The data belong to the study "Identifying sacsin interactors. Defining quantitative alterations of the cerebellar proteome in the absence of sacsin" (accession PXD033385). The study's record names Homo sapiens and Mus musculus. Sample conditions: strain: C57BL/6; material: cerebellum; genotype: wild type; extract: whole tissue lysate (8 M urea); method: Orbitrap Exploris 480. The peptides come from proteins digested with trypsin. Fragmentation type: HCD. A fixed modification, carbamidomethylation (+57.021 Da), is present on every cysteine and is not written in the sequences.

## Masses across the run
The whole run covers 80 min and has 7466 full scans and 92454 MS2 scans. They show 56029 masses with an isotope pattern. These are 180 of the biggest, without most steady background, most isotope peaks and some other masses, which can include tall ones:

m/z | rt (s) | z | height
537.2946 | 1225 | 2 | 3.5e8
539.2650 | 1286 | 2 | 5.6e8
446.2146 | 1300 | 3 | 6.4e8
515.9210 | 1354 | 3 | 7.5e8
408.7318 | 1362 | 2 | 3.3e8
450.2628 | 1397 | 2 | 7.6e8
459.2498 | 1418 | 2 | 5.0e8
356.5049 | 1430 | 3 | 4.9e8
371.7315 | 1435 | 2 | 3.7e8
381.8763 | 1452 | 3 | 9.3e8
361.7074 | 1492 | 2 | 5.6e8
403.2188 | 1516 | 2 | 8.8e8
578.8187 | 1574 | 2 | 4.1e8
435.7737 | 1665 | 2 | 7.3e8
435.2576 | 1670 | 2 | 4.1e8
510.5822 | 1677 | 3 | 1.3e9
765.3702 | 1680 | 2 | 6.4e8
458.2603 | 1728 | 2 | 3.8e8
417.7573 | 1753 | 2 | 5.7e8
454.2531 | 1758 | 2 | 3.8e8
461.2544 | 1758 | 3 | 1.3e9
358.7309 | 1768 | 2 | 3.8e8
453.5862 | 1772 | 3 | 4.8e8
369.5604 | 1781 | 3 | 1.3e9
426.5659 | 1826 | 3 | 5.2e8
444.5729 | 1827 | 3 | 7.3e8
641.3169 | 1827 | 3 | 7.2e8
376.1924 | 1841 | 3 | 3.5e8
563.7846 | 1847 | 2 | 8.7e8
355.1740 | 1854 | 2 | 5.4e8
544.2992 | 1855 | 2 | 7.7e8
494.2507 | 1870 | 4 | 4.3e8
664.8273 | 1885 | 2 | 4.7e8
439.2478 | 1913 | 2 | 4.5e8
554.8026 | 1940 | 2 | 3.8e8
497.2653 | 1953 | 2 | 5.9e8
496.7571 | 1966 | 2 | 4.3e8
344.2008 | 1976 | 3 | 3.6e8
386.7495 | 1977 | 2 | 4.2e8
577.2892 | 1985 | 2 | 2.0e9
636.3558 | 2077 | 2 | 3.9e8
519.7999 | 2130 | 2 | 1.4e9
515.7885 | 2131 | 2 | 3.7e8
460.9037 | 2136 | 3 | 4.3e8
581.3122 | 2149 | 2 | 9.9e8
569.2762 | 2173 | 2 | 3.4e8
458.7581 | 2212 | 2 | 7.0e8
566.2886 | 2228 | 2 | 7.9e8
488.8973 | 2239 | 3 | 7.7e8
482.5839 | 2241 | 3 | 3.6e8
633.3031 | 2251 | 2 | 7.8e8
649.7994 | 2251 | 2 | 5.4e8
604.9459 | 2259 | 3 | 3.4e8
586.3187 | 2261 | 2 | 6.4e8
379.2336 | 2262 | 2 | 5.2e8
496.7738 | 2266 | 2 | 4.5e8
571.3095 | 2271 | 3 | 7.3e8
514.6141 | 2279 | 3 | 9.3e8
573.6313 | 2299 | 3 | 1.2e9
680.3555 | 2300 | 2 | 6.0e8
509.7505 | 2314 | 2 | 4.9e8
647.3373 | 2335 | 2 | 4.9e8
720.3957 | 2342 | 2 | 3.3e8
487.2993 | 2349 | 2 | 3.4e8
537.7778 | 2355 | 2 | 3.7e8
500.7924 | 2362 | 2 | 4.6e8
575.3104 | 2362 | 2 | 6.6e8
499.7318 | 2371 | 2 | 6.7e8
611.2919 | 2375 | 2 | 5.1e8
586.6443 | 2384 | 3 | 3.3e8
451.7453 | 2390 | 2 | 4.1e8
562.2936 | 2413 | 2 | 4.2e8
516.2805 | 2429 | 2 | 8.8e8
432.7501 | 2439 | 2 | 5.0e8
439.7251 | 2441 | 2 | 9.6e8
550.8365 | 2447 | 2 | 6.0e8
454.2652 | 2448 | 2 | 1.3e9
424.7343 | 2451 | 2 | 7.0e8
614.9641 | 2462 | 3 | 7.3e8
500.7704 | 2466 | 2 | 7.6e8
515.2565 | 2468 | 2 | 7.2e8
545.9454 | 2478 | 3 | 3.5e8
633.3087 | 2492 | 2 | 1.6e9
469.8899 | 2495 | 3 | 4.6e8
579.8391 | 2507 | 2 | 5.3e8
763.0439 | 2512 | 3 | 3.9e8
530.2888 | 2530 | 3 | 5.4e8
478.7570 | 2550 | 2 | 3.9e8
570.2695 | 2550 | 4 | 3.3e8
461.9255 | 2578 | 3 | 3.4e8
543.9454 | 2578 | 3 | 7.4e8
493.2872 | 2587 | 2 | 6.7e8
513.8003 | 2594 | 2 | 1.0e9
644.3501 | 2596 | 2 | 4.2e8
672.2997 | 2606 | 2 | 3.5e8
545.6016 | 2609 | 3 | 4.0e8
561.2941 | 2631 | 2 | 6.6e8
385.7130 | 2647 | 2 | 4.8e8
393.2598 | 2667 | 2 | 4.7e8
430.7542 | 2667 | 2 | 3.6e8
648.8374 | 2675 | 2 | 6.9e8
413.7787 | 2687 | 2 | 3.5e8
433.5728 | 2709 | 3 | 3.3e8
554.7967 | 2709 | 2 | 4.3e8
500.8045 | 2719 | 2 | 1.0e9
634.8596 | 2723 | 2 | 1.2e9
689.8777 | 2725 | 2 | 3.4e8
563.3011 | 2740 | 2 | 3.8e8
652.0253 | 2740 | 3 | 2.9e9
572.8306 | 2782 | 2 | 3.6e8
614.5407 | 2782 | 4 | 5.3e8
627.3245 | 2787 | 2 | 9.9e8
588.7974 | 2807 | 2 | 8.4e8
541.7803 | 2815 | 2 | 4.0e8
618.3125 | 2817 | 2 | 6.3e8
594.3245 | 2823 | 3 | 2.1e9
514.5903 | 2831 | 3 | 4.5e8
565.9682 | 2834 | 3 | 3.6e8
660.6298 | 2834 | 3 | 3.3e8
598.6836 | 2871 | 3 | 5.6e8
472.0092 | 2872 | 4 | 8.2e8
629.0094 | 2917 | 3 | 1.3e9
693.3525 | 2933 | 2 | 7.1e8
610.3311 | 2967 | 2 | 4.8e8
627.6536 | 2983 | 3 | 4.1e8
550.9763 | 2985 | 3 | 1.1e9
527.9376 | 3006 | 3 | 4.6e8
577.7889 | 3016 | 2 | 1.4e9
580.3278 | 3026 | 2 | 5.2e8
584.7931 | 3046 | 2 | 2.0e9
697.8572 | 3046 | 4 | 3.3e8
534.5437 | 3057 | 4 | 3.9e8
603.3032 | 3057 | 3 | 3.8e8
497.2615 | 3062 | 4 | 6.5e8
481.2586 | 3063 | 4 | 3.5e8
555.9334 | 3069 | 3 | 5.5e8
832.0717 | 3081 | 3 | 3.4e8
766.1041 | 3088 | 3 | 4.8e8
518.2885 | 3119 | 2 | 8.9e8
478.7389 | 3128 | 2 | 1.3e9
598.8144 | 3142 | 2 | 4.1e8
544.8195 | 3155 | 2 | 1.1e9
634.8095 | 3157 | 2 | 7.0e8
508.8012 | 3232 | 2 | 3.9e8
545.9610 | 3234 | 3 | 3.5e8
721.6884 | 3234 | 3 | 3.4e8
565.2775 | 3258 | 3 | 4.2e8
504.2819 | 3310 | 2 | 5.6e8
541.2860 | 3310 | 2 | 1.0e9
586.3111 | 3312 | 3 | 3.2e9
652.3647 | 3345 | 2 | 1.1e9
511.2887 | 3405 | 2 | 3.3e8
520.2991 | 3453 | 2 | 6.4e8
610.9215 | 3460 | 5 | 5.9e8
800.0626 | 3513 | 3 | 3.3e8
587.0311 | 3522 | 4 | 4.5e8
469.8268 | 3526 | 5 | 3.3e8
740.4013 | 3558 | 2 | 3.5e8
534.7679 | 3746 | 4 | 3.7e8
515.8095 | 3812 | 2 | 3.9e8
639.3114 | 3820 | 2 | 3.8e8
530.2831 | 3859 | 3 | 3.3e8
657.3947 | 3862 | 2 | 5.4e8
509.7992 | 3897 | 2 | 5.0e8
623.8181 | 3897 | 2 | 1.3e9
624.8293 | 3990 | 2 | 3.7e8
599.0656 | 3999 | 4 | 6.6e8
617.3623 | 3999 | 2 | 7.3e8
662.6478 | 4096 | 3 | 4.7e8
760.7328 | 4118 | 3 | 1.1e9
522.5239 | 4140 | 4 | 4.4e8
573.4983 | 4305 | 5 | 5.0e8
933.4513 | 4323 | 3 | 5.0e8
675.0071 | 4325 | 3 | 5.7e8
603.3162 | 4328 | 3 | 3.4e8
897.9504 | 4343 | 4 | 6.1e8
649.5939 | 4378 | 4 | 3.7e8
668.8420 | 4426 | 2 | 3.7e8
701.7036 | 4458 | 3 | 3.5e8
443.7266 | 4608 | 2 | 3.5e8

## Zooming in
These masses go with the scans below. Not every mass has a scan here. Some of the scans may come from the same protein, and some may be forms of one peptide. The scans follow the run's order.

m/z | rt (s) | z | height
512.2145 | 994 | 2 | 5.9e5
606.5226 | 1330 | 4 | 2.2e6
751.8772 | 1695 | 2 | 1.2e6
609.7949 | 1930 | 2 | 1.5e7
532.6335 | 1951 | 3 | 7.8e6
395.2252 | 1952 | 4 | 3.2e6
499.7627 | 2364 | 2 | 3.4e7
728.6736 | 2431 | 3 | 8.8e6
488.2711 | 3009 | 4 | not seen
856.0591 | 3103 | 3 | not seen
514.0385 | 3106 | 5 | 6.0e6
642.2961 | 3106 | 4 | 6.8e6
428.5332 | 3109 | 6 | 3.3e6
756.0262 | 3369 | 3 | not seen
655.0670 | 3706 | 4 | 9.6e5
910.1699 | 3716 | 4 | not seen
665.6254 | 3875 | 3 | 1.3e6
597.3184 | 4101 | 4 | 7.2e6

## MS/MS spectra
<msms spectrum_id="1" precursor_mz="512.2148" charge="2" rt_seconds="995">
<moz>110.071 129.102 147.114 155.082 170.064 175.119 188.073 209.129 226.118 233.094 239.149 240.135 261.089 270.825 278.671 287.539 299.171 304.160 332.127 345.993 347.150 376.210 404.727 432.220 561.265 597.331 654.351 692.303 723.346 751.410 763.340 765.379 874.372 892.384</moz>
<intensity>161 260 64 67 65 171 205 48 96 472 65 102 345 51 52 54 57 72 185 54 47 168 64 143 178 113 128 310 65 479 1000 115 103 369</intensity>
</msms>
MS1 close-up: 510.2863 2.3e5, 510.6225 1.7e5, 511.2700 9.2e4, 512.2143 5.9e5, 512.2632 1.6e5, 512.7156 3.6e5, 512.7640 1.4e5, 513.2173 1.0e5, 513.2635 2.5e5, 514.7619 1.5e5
Proposed sequence: MEAMEQER
Estimated confidence: almost certain
Protein: Rabphilin-3A (Rph3a, P47708)
Fragment assignments:
175.12 → y1
304.16 → y2
432.22 → y3
561.27 → y4
692.30 → y5
763.34 → y6
892.38 → y7
261.09 → b2
332.13 → b3
874.37 → y7-H2O
233.09 → a2

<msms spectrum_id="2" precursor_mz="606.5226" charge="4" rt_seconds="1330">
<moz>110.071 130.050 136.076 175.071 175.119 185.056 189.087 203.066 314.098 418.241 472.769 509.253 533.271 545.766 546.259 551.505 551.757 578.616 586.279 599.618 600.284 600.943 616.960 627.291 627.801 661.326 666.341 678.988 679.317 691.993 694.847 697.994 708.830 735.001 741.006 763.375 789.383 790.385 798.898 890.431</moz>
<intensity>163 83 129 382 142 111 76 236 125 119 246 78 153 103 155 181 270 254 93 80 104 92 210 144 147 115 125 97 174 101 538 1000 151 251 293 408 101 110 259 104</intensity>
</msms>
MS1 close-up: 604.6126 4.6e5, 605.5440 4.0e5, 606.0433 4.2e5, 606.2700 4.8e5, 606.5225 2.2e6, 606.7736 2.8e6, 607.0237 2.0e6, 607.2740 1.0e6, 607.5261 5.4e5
Proposed sequence: DSEGWDHAHGGGTGDTSRSPAGLR
Estimated confidence: highly likely
Protein: Rabphilin-3A (Rph3a, P47708)
Fragment assignments:
175.12 → y1
472.77 → y9(2+)
666.34 → y14(2+)
694.85 → y15(2+)
763.38 → y16(2+)
509.25 → y16(3+)
798.90 → y17(2+)
578.62 → y18(3+)
616.96 → y19(3+)
678.99 → y20(3+)
697.99 → y21(3+)
741.01 → y22(3+)
203.07 → b2
790.39 → y17-NH3(2+)
185.06 → b2-H2O
314.10 → b3-H2O
175.07 → a2
189.09 → TS internal
110.07 → immonium H
679.32 → y20(3+) 13C

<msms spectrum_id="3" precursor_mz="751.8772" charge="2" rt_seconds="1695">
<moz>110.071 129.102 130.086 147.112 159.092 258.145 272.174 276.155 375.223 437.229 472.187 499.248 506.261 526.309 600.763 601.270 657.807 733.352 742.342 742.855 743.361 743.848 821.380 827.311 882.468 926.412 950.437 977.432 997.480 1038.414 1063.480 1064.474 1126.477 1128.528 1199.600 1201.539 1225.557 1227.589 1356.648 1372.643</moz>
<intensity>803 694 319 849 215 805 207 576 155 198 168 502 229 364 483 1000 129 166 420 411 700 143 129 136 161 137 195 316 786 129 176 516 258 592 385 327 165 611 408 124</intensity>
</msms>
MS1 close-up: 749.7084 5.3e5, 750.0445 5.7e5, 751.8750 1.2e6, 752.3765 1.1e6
Proposed sequence: QRIQPQMDMVEK
Estimated confidence: almost certain
Protein: Ketosamine-3-kinase (Fn3krp, Q8K274)
Fragment assignments:
147.11 → y1
276.16 → y2
375.22 → y3
506.26 → y4
977.43 → y8
526.31 → b4
882.47 → b7
997.48 → b8
499.25 → b8(2+)
1128.53 → b9
1227.59 → b10
1356.65 → b11
129.10 → y1-H2O
130.09 → y1-NH3
258.15 → y2-H2O
1201.54 → y10-NH3
1199.60 → a10
743.36 → p-NH3(2+)
472.19 → PQMD internal

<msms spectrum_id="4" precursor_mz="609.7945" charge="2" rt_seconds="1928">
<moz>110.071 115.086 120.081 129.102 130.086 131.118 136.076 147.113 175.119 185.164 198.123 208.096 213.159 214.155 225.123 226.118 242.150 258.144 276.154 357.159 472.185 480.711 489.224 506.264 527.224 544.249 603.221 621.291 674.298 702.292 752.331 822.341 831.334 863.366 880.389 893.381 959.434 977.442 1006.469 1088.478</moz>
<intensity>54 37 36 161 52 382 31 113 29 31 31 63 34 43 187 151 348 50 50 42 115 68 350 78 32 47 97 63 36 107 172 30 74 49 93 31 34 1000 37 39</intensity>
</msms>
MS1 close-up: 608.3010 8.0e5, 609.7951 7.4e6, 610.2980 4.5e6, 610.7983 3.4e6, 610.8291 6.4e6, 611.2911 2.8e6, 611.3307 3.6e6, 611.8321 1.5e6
Compared with scan 3, the neutral mass is about 284.17 Da lighter. Recurring here: scan 3's y1, y2, y4 and y8. Moved by the same mass: that scan's b4 to 242.15 (b2 here).
Proposed sequence: IQPQMDMVEK
Estimated confidence: almost certain
Protein: Ketosamine-3-kinase (Fn3krp, Q8K274)
Fragment assignments:
147.11 → y1
276.15 → y2
506.26 → y4
621.29 → y5
752.33 → y6
880.39 → y7
977.44 → y8
489.22 → y8(2+)
242.15 → b2
129.10 → y1-H2O
130.09 → y1-NH3
258.14 → y2-H2O
863.37 → y7-NH3
959.43 → y8-H2O
480.71 → y8-NH3(2+)
1088.48 → y9-NH3
544.25 → y9-H2O(2+)
225.12 → b2-NH3
214.16 → a2
198.12 → QP-CO internal
226.12 → QP internal
357.16 → PQM internal
472.19 → PQMD internal
603.22 → PQMDM internal
702.29 → PQMDMV internal

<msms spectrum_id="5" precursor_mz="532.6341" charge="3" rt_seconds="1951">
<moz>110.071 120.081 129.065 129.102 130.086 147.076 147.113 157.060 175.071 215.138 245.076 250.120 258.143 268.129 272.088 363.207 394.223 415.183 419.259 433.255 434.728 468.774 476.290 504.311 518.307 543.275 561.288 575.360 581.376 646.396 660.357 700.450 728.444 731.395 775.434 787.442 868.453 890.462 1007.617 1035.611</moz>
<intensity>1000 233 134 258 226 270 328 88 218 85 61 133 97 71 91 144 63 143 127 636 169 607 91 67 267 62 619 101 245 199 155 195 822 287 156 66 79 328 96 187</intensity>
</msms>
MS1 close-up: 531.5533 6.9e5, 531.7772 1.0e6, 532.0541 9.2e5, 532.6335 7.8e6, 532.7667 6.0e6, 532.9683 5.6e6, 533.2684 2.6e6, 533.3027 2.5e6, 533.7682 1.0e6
Proposed sequence: RPLTLFHAVPSTEK
Estimated confidence: highly likely
Protein: Rho GTPase-activating protein 26 (Arhgap26, Q6ZQ82)
Fragment assignments:
147.11 → y1
561.29 → y5
660.36 → y6
731.40 → y7
868.45 → y8
434.73 → y8(2+)
581.38 → b5
728.44 → b6
433.26 → b7(2+)
468.77 → b8(2+)
1035.61 → b9
518.31 → b9(2+)
129.10 → y1-H2O
130.09 → y1-NH3
258.14 → y2-H2O
543.28 → y5-H2O
700.45 → a6
1007.62 → a9
215.14 → LT internal
415.18 → PSTE internal
110.07 → immonium H
120.08 → immonium F

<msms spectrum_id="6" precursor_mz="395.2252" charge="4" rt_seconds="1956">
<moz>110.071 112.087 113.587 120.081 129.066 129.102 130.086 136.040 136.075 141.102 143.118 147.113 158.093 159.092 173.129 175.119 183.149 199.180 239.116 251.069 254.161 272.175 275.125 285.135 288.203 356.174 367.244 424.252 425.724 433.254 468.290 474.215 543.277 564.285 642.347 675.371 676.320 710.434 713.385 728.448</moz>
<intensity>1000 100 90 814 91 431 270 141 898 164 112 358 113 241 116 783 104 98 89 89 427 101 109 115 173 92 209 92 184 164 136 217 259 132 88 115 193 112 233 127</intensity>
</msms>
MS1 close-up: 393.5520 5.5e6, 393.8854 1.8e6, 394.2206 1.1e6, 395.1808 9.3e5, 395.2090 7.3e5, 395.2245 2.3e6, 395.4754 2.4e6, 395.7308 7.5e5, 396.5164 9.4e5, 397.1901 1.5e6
Proposed sequence: RPLTLFHAVPST[Dehydrated]EK
Estimated confidence: about even
Alternatives: RPLTLFHAVPS[Dehydrated]TEK [less likely]; RPLTLFHAVPSTE[Dehydrated]K [less likely]
The doubt is over which residue is modified.
Protein: Rho GTPase-activating protein 26 (Arhgap26, Q6ZQ82)
Fragment assignments (top candidate):
147.11 → y1
543.28 → y5
642.35 → y6
713.39 → y7
425.72 → y8(2+)
254.16 → b2
367.24 → b3
468.29 → b4
728.45 → b6
433.25 → b7(2+)
129.10 → y1-H2O
130.09 → y1-NH3
175.12 → b3-H2O(2+)
710.43 → b6-H2O
424.25 → b7-H2O(2+)
285.14 → FH internal
356.17 → FHA internal
110.07 → immonium H
112.09 → immonium R-NH3
120.08 → immonium F

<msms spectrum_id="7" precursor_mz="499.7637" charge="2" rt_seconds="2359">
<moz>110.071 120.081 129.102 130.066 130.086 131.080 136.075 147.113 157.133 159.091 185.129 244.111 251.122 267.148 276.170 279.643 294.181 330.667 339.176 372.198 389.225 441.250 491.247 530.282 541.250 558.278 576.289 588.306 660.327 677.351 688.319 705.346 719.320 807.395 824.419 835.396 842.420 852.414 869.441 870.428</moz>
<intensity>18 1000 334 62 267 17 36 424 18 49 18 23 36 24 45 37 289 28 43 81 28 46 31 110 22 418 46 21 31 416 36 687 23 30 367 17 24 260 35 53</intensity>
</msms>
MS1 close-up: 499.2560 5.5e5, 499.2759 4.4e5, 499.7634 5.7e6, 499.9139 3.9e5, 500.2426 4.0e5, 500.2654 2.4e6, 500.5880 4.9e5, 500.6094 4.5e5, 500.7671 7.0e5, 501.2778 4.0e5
Proposed sequence: RSGAWFFK
Estimated confidence: almost certain
Protein: Rabphilin-3A (Rph3a, P47708)
Fragment assignments:
147.11 → y1
294.18 → y2
441.25 → y3
842.42 → y7
372.20 → b4
558.28 → b5
279.64 → b5(2+)
705.35 → b6
852.41 → b7
129.10 → y1-H2O
130.09 → y1-NH3
276.17 → y2-H2O
541.25 → b5-NH3
688.32 → b6-NH3
530.28 → a5
677.35 → a6
824.42 → a7
491.25 → p-NH3(2+)
120.08 → immonium F
159.09 → immonium W

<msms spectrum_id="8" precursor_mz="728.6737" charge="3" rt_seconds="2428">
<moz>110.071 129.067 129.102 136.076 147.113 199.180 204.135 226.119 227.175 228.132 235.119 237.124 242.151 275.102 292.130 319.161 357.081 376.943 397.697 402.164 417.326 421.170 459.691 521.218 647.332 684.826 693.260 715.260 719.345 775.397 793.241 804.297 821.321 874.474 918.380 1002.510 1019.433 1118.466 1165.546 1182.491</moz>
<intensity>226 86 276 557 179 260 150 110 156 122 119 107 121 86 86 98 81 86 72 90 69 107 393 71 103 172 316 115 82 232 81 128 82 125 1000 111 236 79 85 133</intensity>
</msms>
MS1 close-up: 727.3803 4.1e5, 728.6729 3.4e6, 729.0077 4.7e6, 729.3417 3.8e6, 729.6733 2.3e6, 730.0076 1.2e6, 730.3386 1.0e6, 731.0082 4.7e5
Proposed sequence: ILQEYQVQYTPQGDSDDGK
Estimated confidence: almost certain
Protein: Glutaminase kidney isoform, mitochondrial (Gls, D3Z7P3)
Fragment assignments:
147.11 → y1
204.14 → y2
319.16 → y3
521.22 → y5
693.26 → y7
821.32 → y8
918.38 → y9
459.69 → y9(2+)
1019.43 → y10
1182.49 → y11
227.18 → b2
647.33 → b5
775.40 → b6
874.47 → b7
1002.51 → b8
129.10 → y1-H2O
804.30 → y8-NH3
402.16 → y8-H2O(2+)
199.18 → a2
226.12 → PQ internal
228.13 → QV internal
242.15 → LQ internal
292.13 → YQ internal
421.17 → QEY internal
136.08 → immonium Y

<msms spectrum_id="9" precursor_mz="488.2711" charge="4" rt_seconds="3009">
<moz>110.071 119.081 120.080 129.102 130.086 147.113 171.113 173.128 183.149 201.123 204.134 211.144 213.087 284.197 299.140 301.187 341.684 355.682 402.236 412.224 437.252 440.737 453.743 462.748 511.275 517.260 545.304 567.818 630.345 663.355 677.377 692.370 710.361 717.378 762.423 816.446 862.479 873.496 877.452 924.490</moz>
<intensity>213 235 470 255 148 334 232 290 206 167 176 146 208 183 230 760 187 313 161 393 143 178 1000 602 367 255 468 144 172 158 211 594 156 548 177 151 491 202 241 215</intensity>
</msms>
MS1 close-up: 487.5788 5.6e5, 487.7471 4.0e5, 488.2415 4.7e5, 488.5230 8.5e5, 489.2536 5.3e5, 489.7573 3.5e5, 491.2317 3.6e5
Proposed sequence: RESHSILTPLVSLDTPGK
Estimated confidence: almost certain
Protein: Glyoxalase domain-containing protein 4 (Glod4, Q9CPV4)
Fragment assignments:
147.11 → y1
204.13 → y2
301.19 → y3
402.24 → y4
517.26 → y5
630.35 → y6
717.38 → y7
816.45 → y8
299.14 → b5(2+)
710.36 → b6
355.68 → b6(2+)
412.22 → b7(2+)
924.49 → b8
462.75 → b8(2+)
511.28 → b9(2+)
567.82 → b10(2+)
129.10 → y1-H2O
130.09 → y1-NH3
453.74 → b8-H2O(2+)
173.13 → SI-CO internal
183.15 → PL-CO internal
201.12 → SI internal
211.14 → PL internal
110.07 → immonium H

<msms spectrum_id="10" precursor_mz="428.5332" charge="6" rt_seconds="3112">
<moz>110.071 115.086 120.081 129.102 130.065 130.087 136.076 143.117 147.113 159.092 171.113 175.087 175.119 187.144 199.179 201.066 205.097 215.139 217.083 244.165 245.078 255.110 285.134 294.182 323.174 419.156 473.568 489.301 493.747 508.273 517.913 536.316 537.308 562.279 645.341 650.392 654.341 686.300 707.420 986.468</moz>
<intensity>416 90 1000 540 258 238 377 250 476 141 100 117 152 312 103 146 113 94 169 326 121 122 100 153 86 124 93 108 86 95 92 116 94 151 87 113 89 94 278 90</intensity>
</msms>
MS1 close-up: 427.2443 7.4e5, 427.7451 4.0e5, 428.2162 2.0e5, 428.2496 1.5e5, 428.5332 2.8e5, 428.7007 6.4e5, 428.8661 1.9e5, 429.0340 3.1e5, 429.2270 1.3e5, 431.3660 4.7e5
Proposed sequence: DRWNNTPMDEALHFGHHDVFK
Estimated confidence: highly likely
Protein: Glutaminase kidney isoform, mitochondrial (Gls, D3Z7P3)
Fragment assignments:
147.11 → y1
294.18 → y2
508.27 → y4
645.34 → y5
323.17 → y5(2+)
986.47 → y8
493.75 → y8(2+)
562.28 → y9(2+)
654.34 → y11(2+)
517.91 → y13(3+)
686.30 → b5
129.10 → y1-H2O
130.09 → y1-NH3
255.11 → b2-NH3
205.10 → FG internal
217.08 → DE-CO internal
245.08 → DE internal
285.13 → HF internal
110.07 → immonium H
120.08 → immonium F
159.09 → immonium W

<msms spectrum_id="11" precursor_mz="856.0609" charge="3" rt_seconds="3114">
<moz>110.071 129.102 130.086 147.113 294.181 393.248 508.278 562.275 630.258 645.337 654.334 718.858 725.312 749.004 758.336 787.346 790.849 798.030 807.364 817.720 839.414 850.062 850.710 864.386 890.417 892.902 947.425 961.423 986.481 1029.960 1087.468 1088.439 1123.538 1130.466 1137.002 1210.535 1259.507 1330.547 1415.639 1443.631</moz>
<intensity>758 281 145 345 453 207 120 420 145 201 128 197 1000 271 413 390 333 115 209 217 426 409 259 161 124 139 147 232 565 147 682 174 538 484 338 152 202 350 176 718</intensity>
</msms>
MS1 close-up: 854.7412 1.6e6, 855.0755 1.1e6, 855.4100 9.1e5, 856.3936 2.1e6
The same neutral mass as scan 10, in a different charge state and at about the same time. Recurring here: that scan's y1, y2, y4, y5, y8, y9(2+) and y11(2+).
Proposed sequence: DRWNNTPMDEALHFGHHDVFK
Estimated confidence: almost certain
Protein: Glutaminase kidney isoform, mitochondrial (Gls, D3Z7P3)
Fragment assignments:
147.11 → y1
294.18 → y2
393.25 → y3
508.28 → y4
645.34 → y5
839.41 → y7
986.48 → y8
1123.54 → y9
562.28 → y9(2+)
654.33 → y11(2+)
718.86 → y12(2+)
890.42 → y15(2+)
817.72 → y20(3+)
787.35 → b6
1130.47 → b9
1259.51 → b10
630.26 → b10(2+)
1330.55 → b11
1443.63 → b12
790.85 → b13(2+)
864.39 → b14(2+)
892.90 → b15(2+)
961.42 → b16(2+)
1029.96 → b17(2+)
1087.47 → b18(2+)
1137.00 → b19(2+)
1210.54 → b20(2+)
129.10 → y1-H2O
130.09 → y1-NH3
1415.64 → a12
850.06 → p-H2O(3+)
110.07 → immonium H

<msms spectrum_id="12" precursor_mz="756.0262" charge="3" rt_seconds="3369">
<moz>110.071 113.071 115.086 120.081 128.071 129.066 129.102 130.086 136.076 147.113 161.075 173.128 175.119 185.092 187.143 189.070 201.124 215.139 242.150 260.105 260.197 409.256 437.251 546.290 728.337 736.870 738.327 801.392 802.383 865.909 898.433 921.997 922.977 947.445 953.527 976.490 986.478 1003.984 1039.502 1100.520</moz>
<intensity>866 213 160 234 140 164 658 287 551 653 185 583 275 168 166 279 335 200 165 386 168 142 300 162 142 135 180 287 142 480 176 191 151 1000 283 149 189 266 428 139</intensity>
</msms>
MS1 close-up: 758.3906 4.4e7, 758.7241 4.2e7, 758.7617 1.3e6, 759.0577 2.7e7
Proposed sequence: GMALYEEEQVERIGDIEER
Estimated confidence: highly likely
Protein: Rabphilin-3A (Rph3a, P47708)
Fragment assignments:
175.12 → y1
546.29 → y4
736.87 → y12(2+)
801.39 → y13(2+)
865.91 → y14(2+)
947.45 → y15(2+)
1003.98 → y16(2+)
1039.50 → y17(2+)
189.07 → b2
260.11 → b3
161.08 → a2
136.08 → immonium Y

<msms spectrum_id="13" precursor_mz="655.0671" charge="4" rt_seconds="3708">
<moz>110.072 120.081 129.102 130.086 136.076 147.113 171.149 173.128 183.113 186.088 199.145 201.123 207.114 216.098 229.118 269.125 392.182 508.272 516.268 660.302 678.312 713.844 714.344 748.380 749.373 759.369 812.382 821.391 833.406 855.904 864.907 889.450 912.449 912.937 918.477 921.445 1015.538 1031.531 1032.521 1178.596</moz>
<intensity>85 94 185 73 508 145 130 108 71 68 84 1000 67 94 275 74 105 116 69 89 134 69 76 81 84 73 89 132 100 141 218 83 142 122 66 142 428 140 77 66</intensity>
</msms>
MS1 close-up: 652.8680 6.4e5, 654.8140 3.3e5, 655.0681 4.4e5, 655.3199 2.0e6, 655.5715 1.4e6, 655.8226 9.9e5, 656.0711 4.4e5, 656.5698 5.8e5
Proposed sequence: DLYANN[Deamidated]VLSGGTTMYPGIADRMQK selected as M+1
Estimated confidence: about even
Alternatives: DLYAN[Deamidated]NVLSGGTTMYPGIADRMQK selected as M+1 [about even]; DLYANNVLSGGTTMYPGIADRMQK selected as M+2 [less likely]
The 1 Da shift has two readings: isotope or deamidation.
Protein: Actin, alpha cardiac muscle 1 (Actc1, P68033) (or a close relative)
Fragment assignments (top candidate):
147.11 → y1
748.38 → y6
918.48 → y8
1015.54 → y9
508.27 → y9(2+)
1178.60 → y10
229.12 → b2
392.18 → b3
129.10 → y1-H2O
130.09 → y1-NH3
201.12 → a2
186.09 → AN internal
216.10 → GGT internal
136.08 → immonium Y

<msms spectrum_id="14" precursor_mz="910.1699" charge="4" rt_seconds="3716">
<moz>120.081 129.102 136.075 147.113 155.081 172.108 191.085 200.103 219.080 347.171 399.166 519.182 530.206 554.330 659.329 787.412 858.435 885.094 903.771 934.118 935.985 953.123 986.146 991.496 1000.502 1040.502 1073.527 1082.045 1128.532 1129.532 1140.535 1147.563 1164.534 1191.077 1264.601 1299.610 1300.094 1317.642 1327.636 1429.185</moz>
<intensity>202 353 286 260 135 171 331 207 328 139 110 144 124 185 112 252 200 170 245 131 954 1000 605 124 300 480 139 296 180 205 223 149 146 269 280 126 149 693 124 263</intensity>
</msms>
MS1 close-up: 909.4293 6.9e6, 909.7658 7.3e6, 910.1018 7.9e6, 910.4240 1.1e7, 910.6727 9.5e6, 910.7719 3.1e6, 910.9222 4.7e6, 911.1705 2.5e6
Proposed sequence: M[Oxidation]AGNEYVGFSNATFQSERESGDRNFAIGYYLK
Estimated confidence: highly likely
Protein: Glutaminase kidney isoform, mitochondrial (Gls, D3Z7P3)
Fragment assignments:
147.11 → y1
1191.08 → y20(2+)
885.09 → y23(3+)
934.12 → y24(3+)
1429.19 → y25(2+)
953.12 → y25(3+)
986.15 → y26(3+)
1040.50 → y27(3+)
219.08 → b2
519.18 → b5
1164.53 → b31(3+)
129.10 → y1-H2O
155.08 → b2-CH4SO
191.09 → a2
120.08 → immonium F
136.08 → immonium Y

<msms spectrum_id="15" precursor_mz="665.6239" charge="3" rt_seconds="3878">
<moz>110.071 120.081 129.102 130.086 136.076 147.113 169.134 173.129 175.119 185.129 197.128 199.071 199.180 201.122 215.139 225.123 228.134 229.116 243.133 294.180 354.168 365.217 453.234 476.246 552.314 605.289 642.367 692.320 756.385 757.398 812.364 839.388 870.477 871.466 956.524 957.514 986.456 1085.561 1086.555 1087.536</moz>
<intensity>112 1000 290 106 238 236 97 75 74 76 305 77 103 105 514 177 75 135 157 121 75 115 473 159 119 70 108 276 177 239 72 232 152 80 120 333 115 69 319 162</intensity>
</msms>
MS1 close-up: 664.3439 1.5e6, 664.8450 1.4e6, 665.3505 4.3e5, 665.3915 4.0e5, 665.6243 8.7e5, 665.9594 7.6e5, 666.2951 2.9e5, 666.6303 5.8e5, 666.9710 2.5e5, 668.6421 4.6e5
Proposed sequence: INDDDSFTTFFSETGNGK
Estimated confidence: highly likely
Protein: Tubulin alpha-8 chain (Tuba8, Q9JJZ2)
Fragment assignments:
147.11 → y1
476.25 → y5
605.29 → y6
692.32 → y7
839.39 → y8
986.46 → y9
228.13 → b2
129.10 → y1-H2O
130.09 → y1-NH3
120.08 → immonium F

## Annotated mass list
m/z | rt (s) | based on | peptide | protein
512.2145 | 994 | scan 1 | MEAMEQER | Rph3a
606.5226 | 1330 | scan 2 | DSEGWDHAHGGGTGDTSRSPAGLR | Rph3a
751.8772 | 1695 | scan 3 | QRIQPQMDMVEK | Fn3krp
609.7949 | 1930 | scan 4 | IQPQMDMVEK | Fn3krp
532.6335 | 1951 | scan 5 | RPLTLFHAVPSTEK | Arhgap26
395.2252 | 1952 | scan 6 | RPLTLFHAVPST[Dehydrated]EK (site uncertain) | Arhgap26
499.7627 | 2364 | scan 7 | RSGAWFFK | Rph3a
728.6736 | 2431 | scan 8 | ILQEYQVQYTPQGDSDDGK | Gls
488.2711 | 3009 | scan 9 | RESHSILTPLVSLDTPGK | Glod4
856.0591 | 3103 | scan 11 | DRWNNTPMDEALHFGHHDVFK | Gls
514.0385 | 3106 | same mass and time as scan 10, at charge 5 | DRWNNTPMDEALHFGHHDVFK | Gls
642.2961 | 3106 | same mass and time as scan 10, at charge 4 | DRWNNTPMDEALHFGHHDVFK | Gls
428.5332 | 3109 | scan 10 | DRWNNTPMDEALHFGHHDVFK | Gls
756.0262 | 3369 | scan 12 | GMALYEEEQVERIGDIEER | Rph3a
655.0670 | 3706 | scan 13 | DLYANN[Deamidated]VLSGGTTMYPGIADRMQK selected as M+1 (uncertain) | Actc1 (or a close relative)
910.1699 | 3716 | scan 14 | M[Oxidation]AGNEYVGFSNATFQSERESGDRNFAIGYYLK | Gls
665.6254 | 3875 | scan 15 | INDDDSFTTFFSETGNGK | Tuba8
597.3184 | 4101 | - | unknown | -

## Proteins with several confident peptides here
- Scans 1, 2, 7 and 12: 4 peptides of Rabphilin-3A (Rph3a, P47708). These scans cover residues 64-71, 149-156, 244-267 and 520-538 of its 681 residues.
- Scans 3 and 4: 2 peptides of Ketosamine-3-kinase (Fn3krp, Q8K274). These scans cover residues 171-182 of its 309 residues.
- Scans 8, 10, 11 and 14: 3 peptides of Glutaminase kidney isoform, mitochondrial (Gls, D3Z7P3). These scans cover residues 370-401 and 622-661 of its 674 residues.